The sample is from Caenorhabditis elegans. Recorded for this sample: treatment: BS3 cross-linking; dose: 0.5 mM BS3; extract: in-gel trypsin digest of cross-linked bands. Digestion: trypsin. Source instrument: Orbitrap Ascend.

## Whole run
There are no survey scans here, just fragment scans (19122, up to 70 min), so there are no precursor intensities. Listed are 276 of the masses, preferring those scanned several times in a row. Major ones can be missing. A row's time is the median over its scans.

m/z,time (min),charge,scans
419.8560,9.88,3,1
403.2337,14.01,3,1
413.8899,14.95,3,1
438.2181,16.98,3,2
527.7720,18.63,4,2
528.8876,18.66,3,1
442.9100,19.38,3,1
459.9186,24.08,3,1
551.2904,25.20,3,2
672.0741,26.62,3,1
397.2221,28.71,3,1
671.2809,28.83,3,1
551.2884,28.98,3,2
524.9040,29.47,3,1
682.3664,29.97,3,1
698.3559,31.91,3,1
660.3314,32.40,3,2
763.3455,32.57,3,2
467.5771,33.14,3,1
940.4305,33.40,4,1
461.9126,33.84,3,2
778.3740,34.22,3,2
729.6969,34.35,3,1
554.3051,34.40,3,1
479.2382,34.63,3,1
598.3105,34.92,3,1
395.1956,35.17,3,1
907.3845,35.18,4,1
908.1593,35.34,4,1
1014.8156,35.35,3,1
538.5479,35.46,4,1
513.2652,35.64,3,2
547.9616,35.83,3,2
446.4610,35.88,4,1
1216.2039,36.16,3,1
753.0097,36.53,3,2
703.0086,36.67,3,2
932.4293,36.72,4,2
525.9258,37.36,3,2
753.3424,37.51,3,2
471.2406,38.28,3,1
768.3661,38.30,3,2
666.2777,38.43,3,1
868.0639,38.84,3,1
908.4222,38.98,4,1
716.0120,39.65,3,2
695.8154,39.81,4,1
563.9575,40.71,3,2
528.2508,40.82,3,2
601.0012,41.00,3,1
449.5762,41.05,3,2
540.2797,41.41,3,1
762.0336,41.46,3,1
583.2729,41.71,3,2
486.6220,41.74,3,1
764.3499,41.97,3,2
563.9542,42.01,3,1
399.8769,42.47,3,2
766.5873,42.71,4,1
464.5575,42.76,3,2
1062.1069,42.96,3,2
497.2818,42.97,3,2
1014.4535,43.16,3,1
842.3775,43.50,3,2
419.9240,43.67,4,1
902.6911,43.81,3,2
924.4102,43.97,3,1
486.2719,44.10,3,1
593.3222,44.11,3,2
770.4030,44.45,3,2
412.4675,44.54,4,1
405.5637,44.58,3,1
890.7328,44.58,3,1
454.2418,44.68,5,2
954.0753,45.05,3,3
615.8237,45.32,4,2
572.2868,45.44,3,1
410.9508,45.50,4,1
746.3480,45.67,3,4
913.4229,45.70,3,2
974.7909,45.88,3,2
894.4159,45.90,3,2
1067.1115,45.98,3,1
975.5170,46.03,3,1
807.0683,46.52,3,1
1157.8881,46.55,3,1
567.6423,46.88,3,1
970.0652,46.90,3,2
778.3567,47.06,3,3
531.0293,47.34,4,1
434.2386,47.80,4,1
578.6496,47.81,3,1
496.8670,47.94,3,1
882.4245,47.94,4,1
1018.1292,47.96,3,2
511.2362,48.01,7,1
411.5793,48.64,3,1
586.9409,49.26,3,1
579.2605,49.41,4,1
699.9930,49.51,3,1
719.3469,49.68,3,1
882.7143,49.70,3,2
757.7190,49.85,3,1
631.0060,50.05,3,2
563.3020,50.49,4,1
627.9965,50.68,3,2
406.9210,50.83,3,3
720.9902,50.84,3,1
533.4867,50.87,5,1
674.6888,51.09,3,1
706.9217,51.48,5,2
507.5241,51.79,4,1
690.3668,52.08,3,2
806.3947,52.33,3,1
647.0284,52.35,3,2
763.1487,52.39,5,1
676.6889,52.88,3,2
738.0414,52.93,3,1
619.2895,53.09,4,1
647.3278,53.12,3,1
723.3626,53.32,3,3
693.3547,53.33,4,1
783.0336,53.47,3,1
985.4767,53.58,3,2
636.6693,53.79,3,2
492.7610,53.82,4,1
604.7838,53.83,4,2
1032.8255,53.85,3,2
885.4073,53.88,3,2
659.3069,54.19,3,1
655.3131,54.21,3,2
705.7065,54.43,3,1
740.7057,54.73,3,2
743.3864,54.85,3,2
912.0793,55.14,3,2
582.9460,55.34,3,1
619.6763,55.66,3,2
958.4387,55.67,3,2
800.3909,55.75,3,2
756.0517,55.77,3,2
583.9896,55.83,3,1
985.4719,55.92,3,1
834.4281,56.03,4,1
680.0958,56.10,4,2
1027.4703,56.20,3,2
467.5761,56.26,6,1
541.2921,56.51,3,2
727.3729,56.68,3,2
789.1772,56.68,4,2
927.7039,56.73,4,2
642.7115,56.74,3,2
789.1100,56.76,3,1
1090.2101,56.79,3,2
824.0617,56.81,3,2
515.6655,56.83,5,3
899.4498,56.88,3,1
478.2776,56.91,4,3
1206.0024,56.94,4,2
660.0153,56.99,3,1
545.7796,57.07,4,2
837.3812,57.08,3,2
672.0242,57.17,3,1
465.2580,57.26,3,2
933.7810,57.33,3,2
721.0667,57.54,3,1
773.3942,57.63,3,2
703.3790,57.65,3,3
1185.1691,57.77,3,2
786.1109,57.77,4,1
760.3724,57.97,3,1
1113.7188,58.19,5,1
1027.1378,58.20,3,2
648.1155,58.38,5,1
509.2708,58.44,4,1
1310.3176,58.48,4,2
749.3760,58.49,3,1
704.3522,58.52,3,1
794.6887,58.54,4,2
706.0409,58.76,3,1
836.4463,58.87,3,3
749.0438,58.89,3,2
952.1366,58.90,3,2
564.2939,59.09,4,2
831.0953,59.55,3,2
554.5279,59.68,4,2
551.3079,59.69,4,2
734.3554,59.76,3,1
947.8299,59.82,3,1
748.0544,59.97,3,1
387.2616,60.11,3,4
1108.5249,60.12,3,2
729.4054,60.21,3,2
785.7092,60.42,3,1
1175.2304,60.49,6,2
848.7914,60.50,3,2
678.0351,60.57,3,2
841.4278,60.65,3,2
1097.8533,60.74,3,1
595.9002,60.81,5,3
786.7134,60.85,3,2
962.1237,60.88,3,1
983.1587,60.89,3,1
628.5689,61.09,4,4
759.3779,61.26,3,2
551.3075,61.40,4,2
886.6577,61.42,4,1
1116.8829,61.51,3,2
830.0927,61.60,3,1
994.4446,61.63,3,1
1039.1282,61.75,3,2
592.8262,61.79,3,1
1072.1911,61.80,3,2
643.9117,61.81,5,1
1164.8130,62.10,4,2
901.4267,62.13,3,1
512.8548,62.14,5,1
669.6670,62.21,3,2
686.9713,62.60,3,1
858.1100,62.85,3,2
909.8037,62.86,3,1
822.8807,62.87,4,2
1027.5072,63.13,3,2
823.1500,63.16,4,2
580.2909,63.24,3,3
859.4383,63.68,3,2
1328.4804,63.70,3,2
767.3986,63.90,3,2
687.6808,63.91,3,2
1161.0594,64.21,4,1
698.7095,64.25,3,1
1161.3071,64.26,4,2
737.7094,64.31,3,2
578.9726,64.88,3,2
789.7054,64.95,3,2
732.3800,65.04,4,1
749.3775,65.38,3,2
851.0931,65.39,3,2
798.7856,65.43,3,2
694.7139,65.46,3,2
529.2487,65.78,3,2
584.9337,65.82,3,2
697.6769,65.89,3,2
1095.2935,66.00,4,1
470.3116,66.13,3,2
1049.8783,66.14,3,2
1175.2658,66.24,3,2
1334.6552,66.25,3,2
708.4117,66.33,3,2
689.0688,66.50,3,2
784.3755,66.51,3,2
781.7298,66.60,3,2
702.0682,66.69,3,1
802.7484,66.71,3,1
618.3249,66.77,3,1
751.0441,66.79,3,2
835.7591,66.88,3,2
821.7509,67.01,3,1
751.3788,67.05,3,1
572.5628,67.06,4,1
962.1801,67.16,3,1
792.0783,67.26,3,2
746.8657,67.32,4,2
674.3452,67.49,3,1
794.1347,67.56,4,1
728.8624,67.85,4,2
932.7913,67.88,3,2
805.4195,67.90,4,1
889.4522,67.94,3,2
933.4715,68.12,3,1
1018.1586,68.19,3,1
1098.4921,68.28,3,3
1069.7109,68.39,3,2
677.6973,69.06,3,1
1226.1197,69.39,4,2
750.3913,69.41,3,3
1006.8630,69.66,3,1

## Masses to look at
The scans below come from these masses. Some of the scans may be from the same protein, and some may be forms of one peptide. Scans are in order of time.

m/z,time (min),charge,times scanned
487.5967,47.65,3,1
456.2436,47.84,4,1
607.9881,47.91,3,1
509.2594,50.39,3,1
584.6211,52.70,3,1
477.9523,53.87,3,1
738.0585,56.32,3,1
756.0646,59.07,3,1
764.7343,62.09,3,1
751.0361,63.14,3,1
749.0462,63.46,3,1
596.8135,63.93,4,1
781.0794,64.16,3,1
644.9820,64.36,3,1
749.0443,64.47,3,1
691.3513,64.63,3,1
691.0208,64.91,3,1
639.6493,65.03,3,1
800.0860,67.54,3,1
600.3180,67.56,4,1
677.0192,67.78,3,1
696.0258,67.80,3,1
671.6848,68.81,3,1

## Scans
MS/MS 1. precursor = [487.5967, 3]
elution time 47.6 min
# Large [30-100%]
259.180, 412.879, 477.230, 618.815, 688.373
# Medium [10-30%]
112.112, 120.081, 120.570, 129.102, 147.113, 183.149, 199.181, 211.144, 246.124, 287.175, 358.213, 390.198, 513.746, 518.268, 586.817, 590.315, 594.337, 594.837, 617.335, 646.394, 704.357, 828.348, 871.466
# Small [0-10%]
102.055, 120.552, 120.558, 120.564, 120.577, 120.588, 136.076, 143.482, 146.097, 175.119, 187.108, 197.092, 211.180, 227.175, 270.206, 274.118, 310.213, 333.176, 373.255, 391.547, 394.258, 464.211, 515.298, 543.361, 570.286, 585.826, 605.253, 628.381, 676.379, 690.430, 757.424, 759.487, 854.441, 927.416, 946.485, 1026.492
Ion assignments: 477.230 -> y5 | 390.198 -> y4 | 129.102 -> y1-H2O | 590.315 -> y6 | 246.124 -> a2 | 871.466 -> b7 | 594.837 -> y11++ M+1 | 147.113 -> y1 | 704.357 -> y7 | 594.337 -> y11++ | 274.118 -> b2 | 585.826 -> y11-NH3++ | 628.381 -> b5 | 515.298 -> b4 | 854.441 -> b7-NH3 | 102.055 -> imm E | 757.424 -> b6 | 333.176 -> y3 | 946.485 -> y9
Suggested sequence: SWKLIENLSGGEK
Confidence: firm
Competing matches: none

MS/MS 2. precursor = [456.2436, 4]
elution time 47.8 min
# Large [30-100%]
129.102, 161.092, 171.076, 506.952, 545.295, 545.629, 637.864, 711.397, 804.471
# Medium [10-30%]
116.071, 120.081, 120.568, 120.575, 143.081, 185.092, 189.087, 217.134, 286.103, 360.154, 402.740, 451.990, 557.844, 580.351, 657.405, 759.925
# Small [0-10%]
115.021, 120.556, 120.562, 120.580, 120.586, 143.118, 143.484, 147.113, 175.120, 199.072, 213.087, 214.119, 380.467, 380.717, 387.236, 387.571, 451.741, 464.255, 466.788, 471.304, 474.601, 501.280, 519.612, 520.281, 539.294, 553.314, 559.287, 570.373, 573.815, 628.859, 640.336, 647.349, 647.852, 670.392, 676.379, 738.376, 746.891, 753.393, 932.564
Ion assignments: 506.952 -> y14+++ | 711.397 -> y13++ | 637.864 -> y12++ | 129.102 -> y1-H2O | 545.629 -> y15+++ M+1 | 804.471 -> y7 | 545.295 -> y15+++ | 171.076 -> b2-H2O | 161.092 -> a2 | 580.351 -> y11++ | 189.087 -> b2 | 120.081 -> imm F | 657.405 -> y6 | 451.990 -> precursor-NH3++++ | 759.925 -> y14++ | 185.092 -> internal DP-CO | 286.103 -> b3-H2O | 402.740 -> y7++ | 360.154 -> internal DPF | 380.467 -> y14++++ | 474.601 -> y13+++ | 213.087 -> internal DP | 932.564 -> y8 | 387.571 -> y11+++ M+1 | 387.236 -> y11+++ | 466.788 -> y8++ | 147.113 -> y1 | 380.717 -> y14++++ M+1 | 471.304 -> y4 | 628.859 -> y12-H2O++ | 451.741 -> precursor-H2O++++ | 559.287 -> b16+++ | 570.373 -> y5
Suggested sequence: STDPFDGGIKFSVRPAK
Confidence: firm
Competing matches: none

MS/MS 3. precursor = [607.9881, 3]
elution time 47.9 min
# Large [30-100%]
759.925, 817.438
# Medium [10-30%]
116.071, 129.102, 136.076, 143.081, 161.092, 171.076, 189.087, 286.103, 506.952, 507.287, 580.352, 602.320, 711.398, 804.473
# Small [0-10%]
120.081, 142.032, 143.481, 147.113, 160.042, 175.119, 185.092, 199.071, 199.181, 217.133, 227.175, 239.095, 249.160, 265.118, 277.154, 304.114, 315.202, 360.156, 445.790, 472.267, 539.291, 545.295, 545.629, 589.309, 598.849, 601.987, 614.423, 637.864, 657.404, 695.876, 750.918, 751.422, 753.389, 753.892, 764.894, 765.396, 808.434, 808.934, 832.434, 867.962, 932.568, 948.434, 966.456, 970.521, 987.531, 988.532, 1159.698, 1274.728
The same neutral mass as scan 2, at another charge and at about the same time. The peaks in common include scan 2's y7, y8, y11++, y12++, y13++, y14++, y14+++ and y15+++.
Ion assignments: 759.925 -> y14++ | 817.438 -> y15++ | 171.076 -> b2-H2O | 507.287 -> y14+++ M+1 | 286.103 -> b3-H2O | 189.087 -> b2 | 161.092 -> a2 | 711.398 -> y13++ | 506.952 -> y14+++ | 804.473 -> y7 | 129.102 -> y1-H2O | 580.352 -> y11++ | 602.320 -> precursor-H2O+++ M+1 | 637.864 -> y12++ | 932.568 -> y8 | 545.629 -> y15+++ M+1 | 545.295 -> y15+++ | 601.987 -> precursor-H2O+++ | 657.404 -> y6 | 304.114 -> b3 | 120.081 -> imm F | 808.934 -> y15-H2O++ M+1 | 751.422 -> y14-H2O++ M+1 | 808.434 -> y15-H2O++ | 147.113 -> y1 | 360.156 -> internal DPF | 1159.698 -> y11 | 867.962 -> y16++ | 750.918 -> y14-H2O++ | 315.202 -> y3 | 1274.728 -> y12
Suggested sequence: STDPFDGGIKFSVRPAK
Confidence: firm
Competing matches: none

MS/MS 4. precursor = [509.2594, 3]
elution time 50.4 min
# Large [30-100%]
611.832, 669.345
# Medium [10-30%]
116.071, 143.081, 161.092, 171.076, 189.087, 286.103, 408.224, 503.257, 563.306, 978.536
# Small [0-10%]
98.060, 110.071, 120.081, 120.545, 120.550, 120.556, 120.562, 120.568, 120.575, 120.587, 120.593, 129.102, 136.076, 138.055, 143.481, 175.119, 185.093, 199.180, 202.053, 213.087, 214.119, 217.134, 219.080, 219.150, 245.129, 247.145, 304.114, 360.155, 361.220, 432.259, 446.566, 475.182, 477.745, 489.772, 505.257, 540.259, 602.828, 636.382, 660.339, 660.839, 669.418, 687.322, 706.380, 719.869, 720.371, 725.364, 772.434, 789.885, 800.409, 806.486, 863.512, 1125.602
Relative to scan 3, this peptide measures about 296.19 Da lighter. The peaks in common include scan 3's b2 and b3. Shifted by that mass, divided by the ion's charge: that scan's y6 to 361.220 (y3 here), y8 to 636.382 (y5 here), y11 to 863.512 (y8 here), y11++ to 432.259 (y8++ here), y12 to 978.536 (y9 here).
Ion assignments: 611.832 -> y11++ | 669.345 -> y12++ | 171.076 -> b2-H2O | 189.087 -> b2 | 161.092 -> a2 | 978.536 -> y9 | 563.306 -> y10++ | 286.103 -> b3-H2O | 408.224 -> y11+++ | 503.257 -> precursor-H2O+++ | 120.081 -> imm F | 489.772 -> y9++ | 863.512 -> y8 | 636.382 -> y5 | 1125.602 -> y10 | 432.259 -> y8++ | 175.119 -> y1 | 217.134 -> internal PF-CO | 360.155 -> internal DPF | 185.093 -> internal DP-CO | 304.114 -> b3 | 361.220 -> y3 | 720.371 -> y13++ M+1 | 602.828 -> y11-H2O++ | 446.566 -> y12+++ | 719.869 -> y13++ | 660.339 -> y12-H2O++ | 475.182 -> internal DPFD | 806.486 -> y7 | 245.129 -> internal PF | 213.087 -> internal DP
Suggested sequence: STDPFDGGIKFSVR
Confidence: firm
Competing matches: none

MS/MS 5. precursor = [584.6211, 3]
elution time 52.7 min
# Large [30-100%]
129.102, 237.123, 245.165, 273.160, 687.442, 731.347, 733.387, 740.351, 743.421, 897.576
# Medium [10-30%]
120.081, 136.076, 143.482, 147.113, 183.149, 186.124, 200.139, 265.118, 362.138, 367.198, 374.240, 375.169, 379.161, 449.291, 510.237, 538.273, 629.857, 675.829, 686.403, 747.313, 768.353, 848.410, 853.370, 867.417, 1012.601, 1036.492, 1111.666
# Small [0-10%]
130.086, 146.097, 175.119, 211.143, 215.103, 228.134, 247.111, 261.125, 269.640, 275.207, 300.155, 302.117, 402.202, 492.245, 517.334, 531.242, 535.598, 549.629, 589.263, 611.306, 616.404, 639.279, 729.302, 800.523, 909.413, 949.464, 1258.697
Ion assignments: 245.165 -> a2 | 740.351 -> y14++ | 733.387 -> y7 | 731.347 -> y14-H2O++ | 273.160 -> b2 | 129.102 -> y1-H2O | 1036.492 -> y10 | 374.240 -> y4 | 510.237 -> b9++ | 147.113 -> y1 | 120.081 -> imm F | 367.198 -> y7++ | 848.410 -> y8 | 675.829 -> y13++ | 949.464 -> y9 | 146.097 -> a1 | 611.306 -> y12++ | 228.134 -> internal GGI | 531.242 -> b4 | 402.202 -> b3 | 130.086 -> y1-NH3
Suggested sequence: [Delta:H(2)C(2)]-FVEEGKSTDPFDGGIK
Confidence: fair
Competing matches: none

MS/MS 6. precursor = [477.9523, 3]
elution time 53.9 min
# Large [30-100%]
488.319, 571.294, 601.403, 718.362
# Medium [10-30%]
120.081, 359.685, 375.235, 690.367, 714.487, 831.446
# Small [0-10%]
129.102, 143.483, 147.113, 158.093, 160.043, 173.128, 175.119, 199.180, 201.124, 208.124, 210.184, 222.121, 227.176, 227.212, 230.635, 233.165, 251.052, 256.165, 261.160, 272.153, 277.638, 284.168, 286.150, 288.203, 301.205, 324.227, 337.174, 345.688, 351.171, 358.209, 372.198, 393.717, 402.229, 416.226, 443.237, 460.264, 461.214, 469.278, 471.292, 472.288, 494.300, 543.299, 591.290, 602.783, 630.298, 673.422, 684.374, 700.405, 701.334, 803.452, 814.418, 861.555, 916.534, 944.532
Ion assignments: 601.403 -> y5 | 718.362 -> b6 | 488.319 -> y4 | 571.294 -> b5 | 375.235 -> y3 | 120.081 -> imm F | 831.446 -> b7 | 714.487 -> y6 | 690.367 -> a6 | 359.685 -> b6++ | 175.119 -> y1 | 861.555 -> y7 | 199.180 -> internal II-CO | 803.452 -> a7 | 944.532 -> b8 | 286.150 -> b5++ | 416.226 -> b7++ | 443.237 -> b4 | 233.165 -> internal FI-CO | 173.128 -> internal IS-CO | 358.209 -> y3-NH3 | 227.176 -> internal II | 288.203 -> y2 | 351.171 -> b6-NH3++ | 158.093 -> y1-NH3 | 372.198 -> b3 | 543.299 -> a5 | 916.534 -> a8 | 277.638 -> b5-NH3++ | 201.124 -> internal IS | 814.418 -> b7-NH3 | 301.205 -> y5++ | 701.334 -> b6-NH3 | 222.121 -> b4++ | 461.214 -> internal NAQF | 261.160 -> internal FI | 471.292 -> y4-NH3
Suggested sequence: TRNAQFIIISLR
Confidence: firm
Competing matches: none

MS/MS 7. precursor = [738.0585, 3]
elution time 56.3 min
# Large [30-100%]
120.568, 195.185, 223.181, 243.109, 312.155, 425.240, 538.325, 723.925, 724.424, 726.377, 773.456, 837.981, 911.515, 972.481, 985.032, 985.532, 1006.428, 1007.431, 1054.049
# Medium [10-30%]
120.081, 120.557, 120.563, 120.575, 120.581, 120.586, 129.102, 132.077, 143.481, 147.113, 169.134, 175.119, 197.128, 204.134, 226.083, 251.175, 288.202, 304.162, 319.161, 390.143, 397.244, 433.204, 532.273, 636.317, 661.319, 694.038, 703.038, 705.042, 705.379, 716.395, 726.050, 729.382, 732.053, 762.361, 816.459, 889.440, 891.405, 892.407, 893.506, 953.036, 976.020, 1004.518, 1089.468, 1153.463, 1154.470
Ion assignments: 985.532 -> y17++ M+1 | 911.515 -> y16++ | 985.032 -> y17++ | 837.981 -> y15++ | 243.109 -> b2 | 724.424 -> y13++ M+1 | 723.925 -> y13++ | 773.456 -> y14++ | 204.134 -> y2 | 953.036 -> y17-CH4SO++ | 129.102 -> y1-H2O | 120.081 -> imm F | 226.083 -> b2-NH3 | 732.053 -> precursor-NH3+++ | 893.506 -> y8 | 716.395 -> precursor-CH4SO+++ | 390.143 -> b3 | 1004.518 -> b17++ | 319.161 -> y3 | 976.020 -> y17-H2O++ | 147.113 -> y1
Suggested sequence: NQM[Oxidation]FEVGNRLLGIYKIDGK picked at isotope +1
Confidence: firm
Competing matches: none

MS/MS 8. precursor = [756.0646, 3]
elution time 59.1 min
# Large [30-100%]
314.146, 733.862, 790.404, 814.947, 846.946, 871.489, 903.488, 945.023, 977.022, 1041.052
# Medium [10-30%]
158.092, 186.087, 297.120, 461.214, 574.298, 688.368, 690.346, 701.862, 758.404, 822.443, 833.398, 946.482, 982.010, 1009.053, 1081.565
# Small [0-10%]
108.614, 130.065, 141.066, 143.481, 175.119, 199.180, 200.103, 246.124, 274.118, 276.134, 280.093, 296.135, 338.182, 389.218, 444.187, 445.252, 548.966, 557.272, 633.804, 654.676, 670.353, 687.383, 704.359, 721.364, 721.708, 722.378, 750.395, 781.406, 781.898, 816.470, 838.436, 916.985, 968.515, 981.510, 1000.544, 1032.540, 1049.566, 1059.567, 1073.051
Ion assignments: 846.946 -> b14++ | 977.022 -> y16++ | 903.488 -> y15++ | 790.404 -> y13++ | 314.146 -> b3 | 945.023 -> y16-CH4SO++ | 733.862 -> y12++ | 1041.052 -> y17++ | 871.489 -> y15-CH4SO++ | 461.214 -> b4 | 158.092 -> a2 | 758.404 -> y13-CH4SO++ | 186.087 -> b2 | 1009.053 -> y17-CH4SO++ | 574.298 -> b5 | 690.346 -> y11++ | 701.862 -> y12-CH4SO++ | 297.120 -> b3-NH3 | 633.804 -> y10++ | 557.272 -> b5-NH3 | 750.395 -> precursor-NH3+++ | 445.252 -> y4 | 200.103 -> internal AQ | 721.364 -> y6 | 1032.540 -> y17-NH3++ | 687.383 -> b6 | 276.134 -> internal QF | 781.406 -> y13-H2O++ | 444.187 -> b4-NH3 | 781.898 -> y13-NH3++ | 296.135 -> b3-H2O | 175.119 -> y1 | 838.436 -> b14-NH3++ | 389.218 -> internal QFI | 968.515 -> y16-NH3++ | 670.353 -> b6-NH3
Suggested sequence: NAQFIIISLRNQM[Oxidation]FEVGNR
Confidence: firm
Competing matches: none

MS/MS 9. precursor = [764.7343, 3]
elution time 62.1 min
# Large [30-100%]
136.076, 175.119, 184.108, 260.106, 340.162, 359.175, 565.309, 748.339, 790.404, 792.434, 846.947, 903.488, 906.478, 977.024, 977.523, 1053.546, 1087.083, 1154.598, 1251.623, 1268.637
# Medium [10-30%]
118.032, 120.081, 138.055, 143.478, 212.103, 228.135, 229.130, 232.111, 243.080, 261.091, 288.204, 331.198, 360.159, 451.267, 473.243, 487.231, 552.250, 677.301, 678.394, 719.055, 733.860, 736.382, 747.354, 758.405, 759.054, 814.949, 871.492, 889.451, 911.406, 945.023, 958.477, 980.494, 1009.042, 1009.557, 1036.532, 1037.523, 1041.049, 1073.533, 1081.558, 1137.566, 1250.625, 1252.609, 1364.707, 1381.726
Ion assignments: 977.523 -> y16++ M+1 | 977.024 -> y16++ | 846.947 -> y14++ | 903.488 -> y15++ | 184.108 -> a2 | 340.162 -> b3 | 790.404 -> y13++ | 175.119 -> y1 | 1041.049 -> y17++ | 945.023 -> y16-CH4SO++ | 759.054 -> precursor-NH3+++ | 120.081 -> imm F | 758.405 -> y13-CH4SO++ | 871.492 -> y15-CH4SO++ | 212.103 -> b2 | 814.949 -> y14-CH4SO++ | 733.860 -> y12++ | 487.231 -> b4
Suggested sequence: [Delta:H(2)C(2)]-NAQFIIISLRNQM[Oxidation]FEVGNR
Confidence: speculative
Competing matches: none

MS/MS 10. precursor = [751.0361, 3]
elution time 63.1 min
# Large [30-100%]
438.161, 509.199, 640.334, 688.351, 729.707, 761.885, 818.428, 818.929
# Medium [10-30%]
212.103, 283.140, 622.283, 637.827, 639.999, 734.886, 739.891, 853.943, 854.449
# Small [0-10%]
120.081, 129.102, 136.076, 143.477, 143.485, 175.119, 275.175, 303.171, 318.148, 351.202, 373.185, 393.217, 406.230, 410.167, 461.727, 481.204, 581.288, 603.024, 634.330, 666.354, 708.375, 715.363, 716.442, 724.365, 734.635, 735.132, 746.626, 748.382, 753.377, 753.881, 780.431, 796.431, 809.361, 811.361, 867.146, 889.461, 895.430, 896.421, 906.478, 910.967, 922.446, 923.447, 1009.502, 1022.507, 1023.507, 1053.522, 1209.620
Ion assignments: nothing assigned
Suggested sequence: not identified

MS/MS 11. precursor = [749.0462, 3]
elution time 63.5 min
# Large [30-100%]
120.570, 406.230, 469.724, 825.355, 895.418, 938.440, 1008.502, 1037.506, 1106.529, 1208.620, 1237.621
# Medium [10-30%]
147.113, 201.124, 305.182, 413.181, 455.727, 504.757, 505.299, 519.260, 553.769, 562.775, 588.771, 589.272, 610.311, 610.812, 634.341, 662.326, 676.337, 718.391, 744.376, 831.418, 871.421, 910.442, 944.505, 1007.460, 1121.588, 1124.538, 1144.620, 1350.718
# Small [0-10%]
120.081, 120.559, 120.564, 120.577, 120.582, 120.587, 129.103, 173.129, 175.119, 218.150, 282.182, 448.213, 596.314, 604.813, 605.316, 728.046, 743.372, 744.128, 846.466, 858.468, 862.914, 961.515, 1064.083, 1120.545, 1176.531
Ion assignments: 825.355 -> b7 | 895.418 -> y8 | 938.440 -> b8 | 1008.502 -> y9 | 1208.620 -> y11 | 1037.506 -> b9 | 1106.529 -> b10-H2O | 406.230 -> y4 | 1237.621 -> b11 | 469.724 -> b8++ | 1124.538 -> b10 | 910.442 -> a8 | 1144.620 -> y11-CH4SO | 944.505 -> y9-CH4SO | 1121.588 -> y10 | 553.769 -> b10-H2O++ | 413.181 -> b7++ | 305.182 -> y3 | 831.418 -> y8-CH4SO | 505.299 -> y5 | 504.757 -> y9++ | 610.812 -> b11-H2O++ M+1 | 147.113 -> y1 | 562.775 -> b10++ | 662.326 -> b6 | 610.311 -> b11-H2O++ | 634.341 -> y6 | 519.260 -> b9++ | 201.124 -> y2-NH3 | 1350.718 -> b12 | 218.150 -> y2 | 129.103 -> a2 | 605.316 -> y11++ M+1 | 604.813 -> y11++ | 743.372 -> precursor-NH3+++ | 448.213 -> y8++
Suggested sequence: GVRDYAM[Dioxidation]IVSLLM[Oxidation]NEVTSAK
Confidence: good
Competing matches: none

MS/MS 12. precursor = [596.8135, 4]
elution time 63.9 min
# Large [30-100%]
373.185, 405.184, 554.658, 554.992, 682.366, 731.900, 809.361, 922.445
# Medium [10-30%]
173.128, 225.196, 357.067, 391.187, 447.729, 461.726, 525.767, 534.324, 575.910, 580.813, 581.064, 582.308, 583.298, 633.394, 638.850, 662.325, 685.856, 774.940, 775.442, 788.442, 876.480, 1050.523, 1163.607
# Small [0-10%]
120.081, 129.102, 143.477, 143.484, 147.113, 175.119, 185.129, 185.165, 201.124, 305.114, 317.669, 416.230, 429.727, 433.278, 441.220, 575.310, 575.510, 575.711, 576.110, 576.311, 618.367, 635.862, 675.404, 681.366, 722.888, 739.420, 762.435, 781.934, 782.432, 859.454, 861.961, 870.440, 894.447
Ion assignments: nothing assigned
Suggested sequence: unidentified

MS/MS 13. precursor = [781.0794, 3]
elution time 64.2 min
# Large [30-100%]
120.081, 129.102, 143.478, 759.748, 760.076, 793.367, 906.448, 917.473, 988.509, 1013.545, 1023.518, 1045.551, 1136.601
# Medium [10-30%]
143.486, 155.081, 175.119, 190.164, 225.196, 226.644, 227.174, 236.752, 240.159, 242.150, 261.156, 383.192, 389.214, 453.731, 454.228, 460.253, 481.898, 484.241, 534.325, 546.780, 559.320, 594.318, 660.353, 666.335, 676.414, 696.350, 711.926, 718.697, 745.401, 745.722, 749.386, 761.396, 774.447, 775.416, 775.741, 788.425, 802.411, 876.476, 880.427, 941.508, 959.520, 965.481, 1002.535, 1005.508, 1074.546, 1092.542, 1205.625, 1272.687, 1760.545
Ion assignments: 793.367 -> b7 | 760.076 -> precursor-CH4SO+++ M+1 | 906.448 -> b8 | 129.102 -> a2 | 1023.518 -> y9 | 988.509 -> b9-NH3 | 1136.601 -> y10 | 759.748 -> precursor-CH4SO+++ | 876.476 -> y8 | 1074.546 -> b10-H2O | 775.416 -> precursor-NH3+++ | 959.520 -> y9-CH4SO | 1205.625 -> b11 | 534.325 -> y5 | 546.780 -> b10++ | 660.353 -> y12-NH3++ | 745.401 -> y7-NH3 | 1092.542 -> b10 | 1005.508 -> b9 | 594.318 -> b11-H2O++ | 453.731 -> b8++
Suggested sequence: GVRDYAMIVSLLM[Oxidation]NEVTSAKK
Confidence: good
Competing matches: none

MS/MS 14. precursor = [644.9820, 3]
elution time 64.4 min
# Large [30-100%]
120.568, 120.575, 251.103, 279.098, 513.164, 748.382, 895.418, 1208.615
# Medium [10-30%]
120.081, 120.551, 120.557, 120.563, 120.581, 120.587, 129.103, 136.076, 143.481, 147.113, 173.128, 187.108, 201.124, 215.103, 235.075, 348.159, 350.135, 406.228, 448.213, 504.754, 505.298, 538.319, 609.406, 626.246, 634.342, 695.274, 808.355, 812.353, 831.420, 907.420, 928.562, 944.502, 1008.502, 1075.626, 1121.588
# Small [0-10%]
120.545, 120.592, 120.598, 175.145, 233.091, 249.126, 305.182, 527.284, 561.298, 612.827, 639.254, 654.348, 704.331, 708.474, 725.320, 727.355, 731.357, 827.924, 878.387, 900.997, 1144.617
Compared with scan 11, the neutral mass is about 312.19 Da lighter. Recurring here: that scan's y5, y6, y8, y8++, y9, y9++, y10 and y11. Moved by the same mass: that scan's b6 to 350.135 (b3 here), b7 to 513.164 (b4 here), b8 to 626.246 (b5 here), b9 to 725.320 (b6 here), b10 to 812.353 (b7 here).
Ion assignments: 251.103 -> a2 | 895.418 -> y8 | 748.382 -> y7 | 1208.615 -> y11 | 279.098 -> b2 | 513.164 -> b4 | 1008.502 -> y9 | 505.298 -> y5 | 235.075 -> internal AM[Dioxidation] | 406.228 -> y4 | 348.159 -> internal AM[Dioxidation]I | 187.108 -> internal VS | 634.342 -> y6 | 626.246 -> b5 | 136.076 -> imm Y | 831.420 -> y8-CH4SO | 350.135 -> b3 | 812.353 -> b7 | 201.124 -> y2-NH3 | 504.754 -> y9++ | 448.213 -> y8++ | 147.113 -> y1 | 129.103 -> y1-H2O | 1121.588 -> y10 | 907.420 -> b8-H2O | 944.502 -> y9-CH4SO | 1144.617 -> y11-CH4SO | 725.320 -> b6 | 654.348 -> y12++ | 305.182 -> y3 | 731.357 -> y7-NH3 | 561.298 -> y10++ | 878.387 -> y8-NH3 | 827.924 -> y15++
Suggested sequence: DYAM[Dioxidation]IVSLLM[Oxidation]NEVTSAK
Confidence: good
Competing matches: none

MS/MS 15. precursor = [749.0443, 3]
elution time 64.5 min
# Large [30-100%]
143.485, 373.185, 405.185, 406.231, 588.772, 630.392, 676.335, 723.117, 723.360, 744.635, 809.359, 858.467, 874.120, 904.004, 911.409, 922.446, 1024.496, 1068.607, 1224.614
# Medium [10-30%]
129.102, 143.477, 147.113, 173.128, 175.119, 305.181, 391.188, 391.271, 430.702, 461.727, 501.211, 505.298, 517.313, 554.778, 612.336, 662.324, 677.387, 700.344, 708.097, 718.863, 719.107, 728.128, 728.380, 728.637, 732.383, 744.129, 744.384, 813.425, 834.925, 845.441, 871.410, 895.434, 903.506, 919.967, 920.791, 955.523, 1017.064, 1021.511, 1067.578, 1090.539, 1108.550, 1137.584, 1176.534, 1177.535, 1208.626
Same precursor as scan 11. A modification may sit on another residue here, which would move the fragments between the two sites. Recurring here: that scan's b6, y1, y3, y4 and y5.
Ion assignments: 1224.614 -> y11 | 1024.496 -> y9 | 809.359 -> b7 | 911.409 -> y8 | 922.446 -> b8 | 406.231 -> y4 | 405.185 -> b7++ | 461.727 -> b8++ | 1090.539 -> b10-H2O | 305.181 -> y3 | 129.102 -> a2 | 1137.584 -> y10 | 1021.511 -> b9 | 554.778 -> b10++ | 505.298 -> y5 | 1108.550 -> b10 | 147.113 -> y1 | 662.324 -> b6
Suggested sequence: GVRDYAM[Oxidation]IVSLLM[Dioxidation]NEVTSAK
Confidence: good
Competing matches: none

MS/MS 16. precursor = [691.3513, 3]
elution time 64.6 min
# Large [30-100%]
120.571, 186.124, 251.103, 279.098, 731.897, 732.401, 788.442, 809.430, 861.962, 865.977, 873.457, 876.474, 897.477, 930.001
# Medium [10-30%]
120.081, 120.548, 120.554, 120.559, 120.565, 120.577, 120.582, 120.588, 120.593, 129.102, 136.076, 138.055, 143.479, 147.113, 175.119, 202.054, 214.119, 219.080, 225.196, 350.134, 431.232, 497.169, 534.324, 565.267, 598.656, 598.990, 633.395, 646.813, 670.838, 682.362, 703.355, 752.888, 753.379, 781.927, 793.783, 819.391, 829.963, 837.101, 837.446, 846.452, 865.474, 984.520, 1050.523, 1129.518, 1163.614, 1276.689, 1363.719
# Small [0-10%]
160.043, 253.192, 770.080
Ion assignments: nothing assigned
Suggested sequence: no confident match

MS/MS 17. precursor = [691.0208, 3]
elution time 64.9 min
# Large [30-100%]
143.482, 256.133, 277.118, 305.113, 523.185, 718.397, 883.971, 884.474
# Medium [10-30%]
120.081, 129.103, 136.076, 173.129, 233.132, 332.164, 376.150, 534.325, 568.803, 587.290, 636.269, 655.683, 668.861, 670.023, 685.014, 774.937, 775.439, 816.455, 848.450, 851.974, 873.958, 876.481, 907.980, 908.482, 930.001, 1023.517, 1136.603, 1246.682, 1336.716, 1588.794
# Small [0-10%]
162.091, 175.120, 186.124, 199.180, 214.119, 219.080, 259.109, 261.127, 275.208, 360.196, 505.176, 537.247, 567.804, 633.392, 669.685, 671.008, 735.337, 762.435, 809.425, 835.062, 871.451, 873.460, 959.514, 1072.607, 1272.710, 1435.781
Relative to scan 13, the neutral mass is about 270.18 Da lighter. Shared peaks include that scan's y5, y8, y9 and y10. Moved by the same mass: that scan's b7 to 523.185 (b4 here), b8 to 636.269 (b5 here), b9 to 735.337 (b6 here).
Ion assignments: 523.185 -> b4 | 718.397 -> y13++ | 775.439 -> y14++ M+1 | 1023.517 -> y9 | 876.481 -> y8 | 1336.716 -> y12 | 774.937 -> y14++ | 534.325 -> y5 | 668.861 -> y12++ | 636.269 -> b5 | 670.023 -> precursor-CH4SO+++ M+1 | 1136.603 -> y10 | 129.103 -> y1-H2O | 568.803 -> y10++ | 685.014 -> precursor-H2O+++ | 136.076 -> imm Y | 669.685 -> precursor-CH4SO+++ | 959.514 -> y9-CH4SO | 1435.781 -> y13 | 735.337 -> b6 | 633.392 -> y6 | 762.435 -> y7 | 1272.710 -> y12-CH4SO | 505.176 -> b4-H2O | 275.208 -> y2
Suggested sequence: [Acetyl]-DYAMIVSLLM[Oxidation]NEVTSAKK
Confidence: fair
Competing matches: none

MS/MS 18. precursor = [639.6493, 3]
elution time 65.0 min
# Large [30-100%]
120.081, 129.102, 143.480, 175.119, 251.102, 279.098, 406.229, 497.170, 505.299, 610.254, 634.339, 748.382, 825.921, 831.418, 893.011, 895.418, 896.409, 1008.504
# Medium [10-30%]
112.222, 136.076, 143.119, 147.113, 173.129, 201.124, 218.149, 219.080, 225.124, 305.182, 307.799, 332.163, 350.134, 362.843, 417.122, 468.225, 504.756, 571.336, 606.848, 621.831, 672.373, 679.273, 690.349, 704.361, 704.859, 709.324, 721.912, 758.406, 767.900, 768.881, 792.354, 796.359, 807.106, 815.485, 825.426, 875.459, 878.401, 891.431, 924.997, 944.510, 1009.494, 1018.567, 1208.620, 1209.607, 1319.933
Against scan 14, this peptide measures about 16.00 Da lighter. The peaks in common include that scan's y4, y5, y6, y7, y8, y9, y9++ and y11. Shifted by that mass: scan 14's b4 to 497.170, b5 to 610.254, b6 to 709.324, b7 to 796.359.
Ion assignments: 895.418 -> y8 | 251.102 -> a2 | 748.382 -> y7 | 497.170 -> b4 | 610.254 -> b5 | 279.098 -> b2 | 634.339 -> y6 | 505.299 -> y5 | 406.229 -> y4 | 831.418 -> y8-CH4SO | 1008.504 -> y9 | 129.102 -> y1-H2O | 1208.620 -> y11 | 136.076 -> imm Y | 796.359 -> b7 | 891.431 -> b8-H2O | 504.756 -> y9++ | 147.113 -> y1 | 332.163 -> internal AM[Oxidation]I | 350.134 -> b3 | 305.182 -> y3 | 709.324 -> b6 | 218.149 -> y2 | 201.124 -> y2-NH3 | 219.080 -> internal AM[Oxidation] | 878.401 -> y8-NH3 | 944.510 -> y9-CH4SO
Suggested sequence: DYAM[Oxidation]IVSLLM[Oxidation]NEVTSAK
Confidence: firm
Competing matches: none

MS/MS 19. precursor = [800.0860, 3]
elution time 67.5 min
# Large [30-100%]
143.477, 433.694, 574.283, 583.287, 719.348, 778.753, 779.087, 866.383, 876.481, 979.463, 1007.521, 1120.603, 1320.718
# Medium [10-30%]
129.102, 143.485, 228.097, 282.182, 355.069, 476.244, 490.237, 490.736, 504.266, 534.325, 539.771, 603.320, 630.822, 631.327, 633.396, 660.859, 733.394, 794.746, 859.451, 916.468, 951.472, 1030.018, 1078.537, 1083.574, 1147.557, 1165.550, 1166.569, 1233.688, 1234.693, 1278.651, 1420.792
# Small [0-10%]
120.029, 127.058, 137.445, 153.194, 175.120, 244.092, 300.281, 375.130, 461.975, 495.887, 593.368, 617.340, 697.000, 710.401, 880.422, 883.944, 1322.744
Ion assignments: 866.383 -> b7 | 1007.521 -> y9 | 779.087 -> precursor-CH4SO+++ M+1 | 433.694 -> b7++ | 1320.718 -> y12 | 876.481 -> y8 | 979.463 -> b8 | 1120.603 -> y10 | 574.283 -> b10-H2O++ | 778.753 -> precursor-CH4SO+++ | 583.287 -> b10++ | 719.348 -> b6 | 1278.651 -> b11 | 633.396 -> y6 | 534.325 -> y5 | 1078.537 -> b9 | 1147.557 -> b10-H2O | 539.771 -> b9++ | 631.327 -> b11-H2O++ M+1 | 1234.693 -> y11 M+1 | 859.451 -> y8-NH3 | 1233.688 -> y11 | 504.266 -> y9++ | 630.822 -> b11-H2O++ | 660.859 -> y12++ | 951.472 -> a8 | 129.102 -> a2 | 490.736 -> b8++ M+1 | 490.237 -> b8++ | 244.092 -> internal NE | 375.130 -> internal MNE | 710.401 -> y13++
Suggested sequence: GVRD[Carbamidomethyl]YAM[Oxidation]IVSLLMNEVTSAKK
Confidence: speculative
Competing matches: [Carbamidomethyl]-GVRDYAM[Oxidation]IVSLLMNEVTSAKK [speculative]
These differ only in where the modification sits.

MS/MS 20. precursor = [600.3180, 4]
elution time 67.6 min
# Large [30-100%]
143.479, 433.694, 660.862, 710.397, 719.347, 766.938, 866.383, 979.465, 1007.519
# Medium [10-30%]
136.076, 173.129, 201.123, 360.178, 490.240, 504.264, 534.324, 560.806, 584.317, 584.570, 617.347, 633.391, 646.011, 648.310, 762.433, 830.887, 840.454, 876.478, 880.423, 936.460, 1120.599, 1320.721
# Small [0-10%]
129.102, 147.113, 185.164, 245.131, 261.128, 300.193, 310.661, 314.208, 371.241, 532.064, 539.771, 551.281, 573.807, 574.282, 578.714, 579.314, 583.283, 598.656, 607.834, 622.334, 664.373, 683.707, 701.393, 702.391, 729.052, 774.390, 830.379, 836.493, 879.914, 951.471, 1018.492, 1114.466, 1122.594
Ion assignments: 660.862 -> y12++ | 866.383 -> b7 | 710.397 -> y13++ | 719.347 -> b6 | 433.694 -> b7++ | 1007.519 -> y9 | 766.938 -> y14++ | 979.465 -> b8 | 876.478 -> y8 | 617.347 -> y11++ | 560.806 -> y10++ | 136.076 -> imm Y | 648.310 -> b5 | 534.324 -> y5 | 840.454 -> y15++ | 1120.599 -> y10 | 584.317 -> y16+++ | 360.178 -> b6++ | 633.391 -> y6 | 201.123 -> internal SL | 173.129 -> internal SL-CO | 762.433 -> y7 | 504.264 -> y9++ | 1320.721 -> y12 | 490.240 -> b8++ | 951.471 -> a8 | 300.193 -> internal IVS | 1018.492 -> b18-NH3++ | 574.282 -> b10-H2O++ | 129.102 -> a2 | 314.208 -> internal SLL | 583.283 -> b10++ | 245.131 -> internal LM | 261.128 -> internal M[Oxidation]I | 147.113 -> y1 | 539.771 -> b9++ | 701.393 -> y13-H2O++
Suggested sequence: GVRD[Carbamidomethyl]YAM[Oxidation]IVSLLMNEVTSAKK
Confidence: tentative
Competing matches: [Carbamidomethyl]-GVRDYAM[Oxidation]IVSLLMNEVTSAKK [speculative]
These differ only in where the modification sits.

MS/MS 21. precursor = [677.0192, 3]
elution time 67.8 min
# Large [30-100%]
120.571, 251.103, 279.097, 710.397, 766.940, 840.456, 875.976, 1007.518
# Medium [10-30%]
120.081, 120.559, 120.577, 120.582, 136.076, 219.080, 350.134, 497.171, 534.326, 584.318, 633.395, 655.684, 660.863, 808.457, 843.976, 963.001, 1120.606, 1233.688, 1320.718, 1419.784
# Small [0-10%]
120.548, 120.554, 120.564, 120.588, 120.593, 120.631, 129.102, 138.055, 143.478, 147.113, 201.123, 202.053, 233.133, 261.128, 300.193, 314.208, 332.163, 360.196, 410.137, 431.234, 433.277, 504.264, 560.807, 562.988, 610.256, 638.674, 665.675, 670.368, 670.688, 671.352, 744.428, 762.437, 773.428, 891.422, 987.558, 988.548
Relative to scan 18, this peptide measures about 112.11 Da heavier. Shared peaks include that scan's b2, b3, b4, b5 and y1. Shifted by that mass, divided by the ion's charge: that scan's y8 to 1007.518 (y9 here), y9 to 1120.606 (y10 here), y9++ to 560.807 (y10++ here), y11 to 1320.718 (y12 here).
Ion assignments: 251.103 -> a2 | 875.976 -> y16++ | 766.940 -> y14++ | 710.397 -> y13++ | 840.456 -> y15++ | 279.097 -> b2 | 1007.518 -> y9 | 1320.718 -> y12 | 660.863 -> y12++ | 1120.606 -> y10 | 350.134 -> b3 | 219.080 -> internal AM[Oxidation] | 843.976 -> y16-CH4SO++ | 584.318 -> y16+++ | 497.171 -> b4 | 633.395 -> y6 | 534.326 -> y5 | 808.457 -> y15-CH4SO++ | 1233.688 -> y11 | 1419.784 -> y13 | 136.076 -> imm Y | 655.684 -> precursor-CH4SO+++ | 560.807 -> y10++ | 332.163 -> internal AM[Oxidation]I | 129.102 -> y1-H2O | 147.113 -> y1 | 201.123 -> internal SL | 261.128 -> internal M[Oxidation]I | 360.196 -> internal M[Oxidation]IV | 233.133 -> internal M[Oxidation]I-CO | 431.234 -> internal AM[Oxidation]IV | 504.264 -> y9++ | 744.428 -> y7-H2O | 638.674 -> y17+++ | 891.422 -> b8-H2O | 762.437 -> y7 | 300.193 -> internal IVS | 433.277 -> y4 | 610.256 -> b5 | 314.208 -> internal SLL
Suggested sequence: DYAM[Oxidation]IVSLLMNEVTSAKK
Confidence: firm
Competing matches: none

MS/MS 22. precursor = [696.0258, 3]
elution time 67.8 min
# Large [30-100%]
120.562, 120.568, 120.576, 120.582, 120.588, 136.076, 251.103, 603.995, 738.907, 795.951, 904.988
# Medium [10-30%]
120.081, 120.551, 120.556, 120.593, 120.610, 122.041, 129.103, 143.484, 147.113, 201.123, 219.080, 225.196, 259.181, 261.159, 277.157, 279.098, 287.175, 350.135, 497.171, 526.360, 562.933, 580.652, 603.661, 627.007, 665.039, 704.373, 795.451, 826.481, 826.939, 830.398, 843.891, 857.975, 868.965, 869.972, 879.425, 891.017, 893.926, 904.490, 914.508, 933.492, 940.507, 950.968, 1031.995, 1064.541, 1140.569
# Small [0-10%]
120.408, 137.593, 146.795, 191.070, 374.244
Ion assignments: 251.103 -> a2 | 738.907 -> y13++ | 904.988 -> y16++ M+1 | 136.076 -> imm Y | 795.951 -> y14++ M+1 | 904.490 -> y16++ | 287.175 -> y5-H2O++ | 279.098 -> b2 | 868.965 -> y15++ | 350.135 -> b3 | 1064.541 -> y9 | 795.451 -> y14++ | 933.492 -> y8 | 497.171 -> b4 | 129.103 -> y1-H2O | 147.113 -> y1
Suggested sequence: DYAM[Oxidation]IVSLLMNEVTSAK[Carbamidomethyl]K
Confidence: speculative
Competing matches: DYAM[Oxidation]IVSLLMNE[Carbamidomethyl]VTSAKK [speculative]
These differ only in where the modification sits.

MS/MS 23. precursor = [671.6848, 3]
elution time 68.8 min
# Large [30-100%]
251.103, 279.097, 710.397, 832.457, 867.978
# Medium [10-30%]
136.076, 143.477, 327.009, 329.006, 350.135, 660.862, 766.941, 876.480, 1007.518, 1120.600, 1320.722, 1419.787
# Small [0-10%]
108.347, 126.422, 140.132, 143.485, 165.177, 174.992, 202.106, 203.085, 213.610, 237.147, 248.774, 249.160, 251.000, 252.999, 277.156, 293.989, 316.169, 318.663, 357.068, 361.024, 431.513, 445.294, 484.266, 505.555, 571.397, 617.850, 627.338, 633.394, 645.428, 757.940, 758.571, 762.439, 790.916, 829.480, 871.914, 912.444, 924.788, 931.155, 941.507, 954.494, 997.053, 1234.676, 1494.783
Compared with scan 21, the neutral mass is about 16.00 Da lighter. The peaks in common include scan 21's y7, y9, y10, y12, y12++, y13, y13++ and y14++. Moved by the same mass, divided by the ion's charge: that scan's y15++ to 832.457, y16++ to 867.978.
Ion assignments: 251.103 -> a2 | 867.978 -> y16++ | 832.457 -> y15++ | 710.397 -> y13++ | 279.097 -> b2 | 350.135 -> b3 | 766.941 -> y14++ | 1120.600 -> y10 | 1320.722 -> y12 | 1007.518 -> y9 | 660.862 -> y12++ | 876.480 -> y8 | 136.076 -> imm Y | 1419.787 -> y13 | 316.169 -> internal AMI | 762.439 -> y7 | 203.085 -> internal AM | 633.394 -> y6 | 757.940 -> y14-H2O++
Suggested sequence: DYAMIVSLLMNEVTSAKK
Confidence: firm
Competing matches: none

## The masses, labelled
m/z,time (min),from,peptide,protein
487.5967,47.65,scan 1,SWKLIENLSGGEK,dpy-27
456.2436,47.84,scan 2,STDPFDGGIKFSVRPAK,dpy-27
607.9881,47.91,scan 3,STDPFDGGIKFSVRPAK,dpy-27
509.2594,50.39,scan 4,STDPFDGGIKFSVR,dpy-27
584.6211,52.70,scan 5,[Delta:H(2)C(2)]-FVEEGKSTDPFDGGIK (uncertain),"dpy-27, if the peptide is right"
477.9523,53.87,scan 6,TRNAQFIIISLR,dpy-27
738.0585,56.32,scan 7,NQM[Oxidation]FEVGNRLLGIYKIDGK picked at isotope +1,dpy-27
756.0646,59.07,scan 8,NAQFIIISLRNQM[Oxidation]FEVGNR,dpy-27
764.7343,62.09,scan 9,[Delta:H(2)C(2)]-NAQFIIISLRNQM[Oxidation]FEVGNR (only a guess),"dpy-27, if the peptide is right"
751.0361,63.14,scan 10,unlabelled,-
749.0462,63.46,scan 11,GVRDYAM[Dioxidation]IVSLLM[Oxidation]NEVTSAK,dpy-27
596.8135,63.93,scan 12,unlabelled,-
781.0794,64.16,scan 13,GVRDYAMIVSLLM[Oxidation]NEVTSAKK,dpy-27
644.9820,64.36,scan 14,DYAM[Dioxidation]IVSLLM[Oxidation]NEVTSAK,dpy-27
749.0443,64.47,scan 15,GVRDYAM[Oxidation]IVSLLM[Dioxidation]NEVTSAK,dpy-27
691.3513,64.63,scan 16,unlabelled,-
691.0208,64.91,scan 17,[Acetyl]-DYAMIVSLLM[Oxidation]NEVTSAKK (uncertain),"dpy-27, if the peptide is right"
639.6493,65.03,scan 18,DYAM[Oxidation]IVSLLM[Oxidation]NEVTSAK,dpy-27
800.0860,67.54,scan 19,GVRD[Carbamidomethyl]YAM[Oxidation]IVSLLMNEVTSAKK (only a guess),"dpy-27, if the peptide is right"
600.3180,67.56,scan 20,GVRD[Carbamidomethyl]YAM[Oxidation]IVSLLMNEVTSAKK (only a guess),"dpy-27, if the peptide is right"
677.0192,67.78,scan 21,DYAM[Oxidation]IVSLLMNEVTSAKK,dpy-27
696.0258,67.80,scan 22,DYAM[Oxidation]IVSLLMNEVTSAK[Carbamidomethyl]K (only a guess),"dpy-27, if the peptide is right"
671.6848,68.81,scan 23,DYAMIVSLLMNEVTSAKK,dpy-27

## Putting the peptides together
- Scans 1, 2, 3, 4, 6, 7, 8, 11, 13, 14, 15, 18, 21 and 23: 10 peptides of Chromosome condensation protein dpy-27 (dpy-27, P48996). These scans cover residues 1143-1163, 1220-1236, 1238-1250 and 1297-1327 of its 1469 residues. Scans 5, 9, 17, 19, 20 and 22 may belong here too.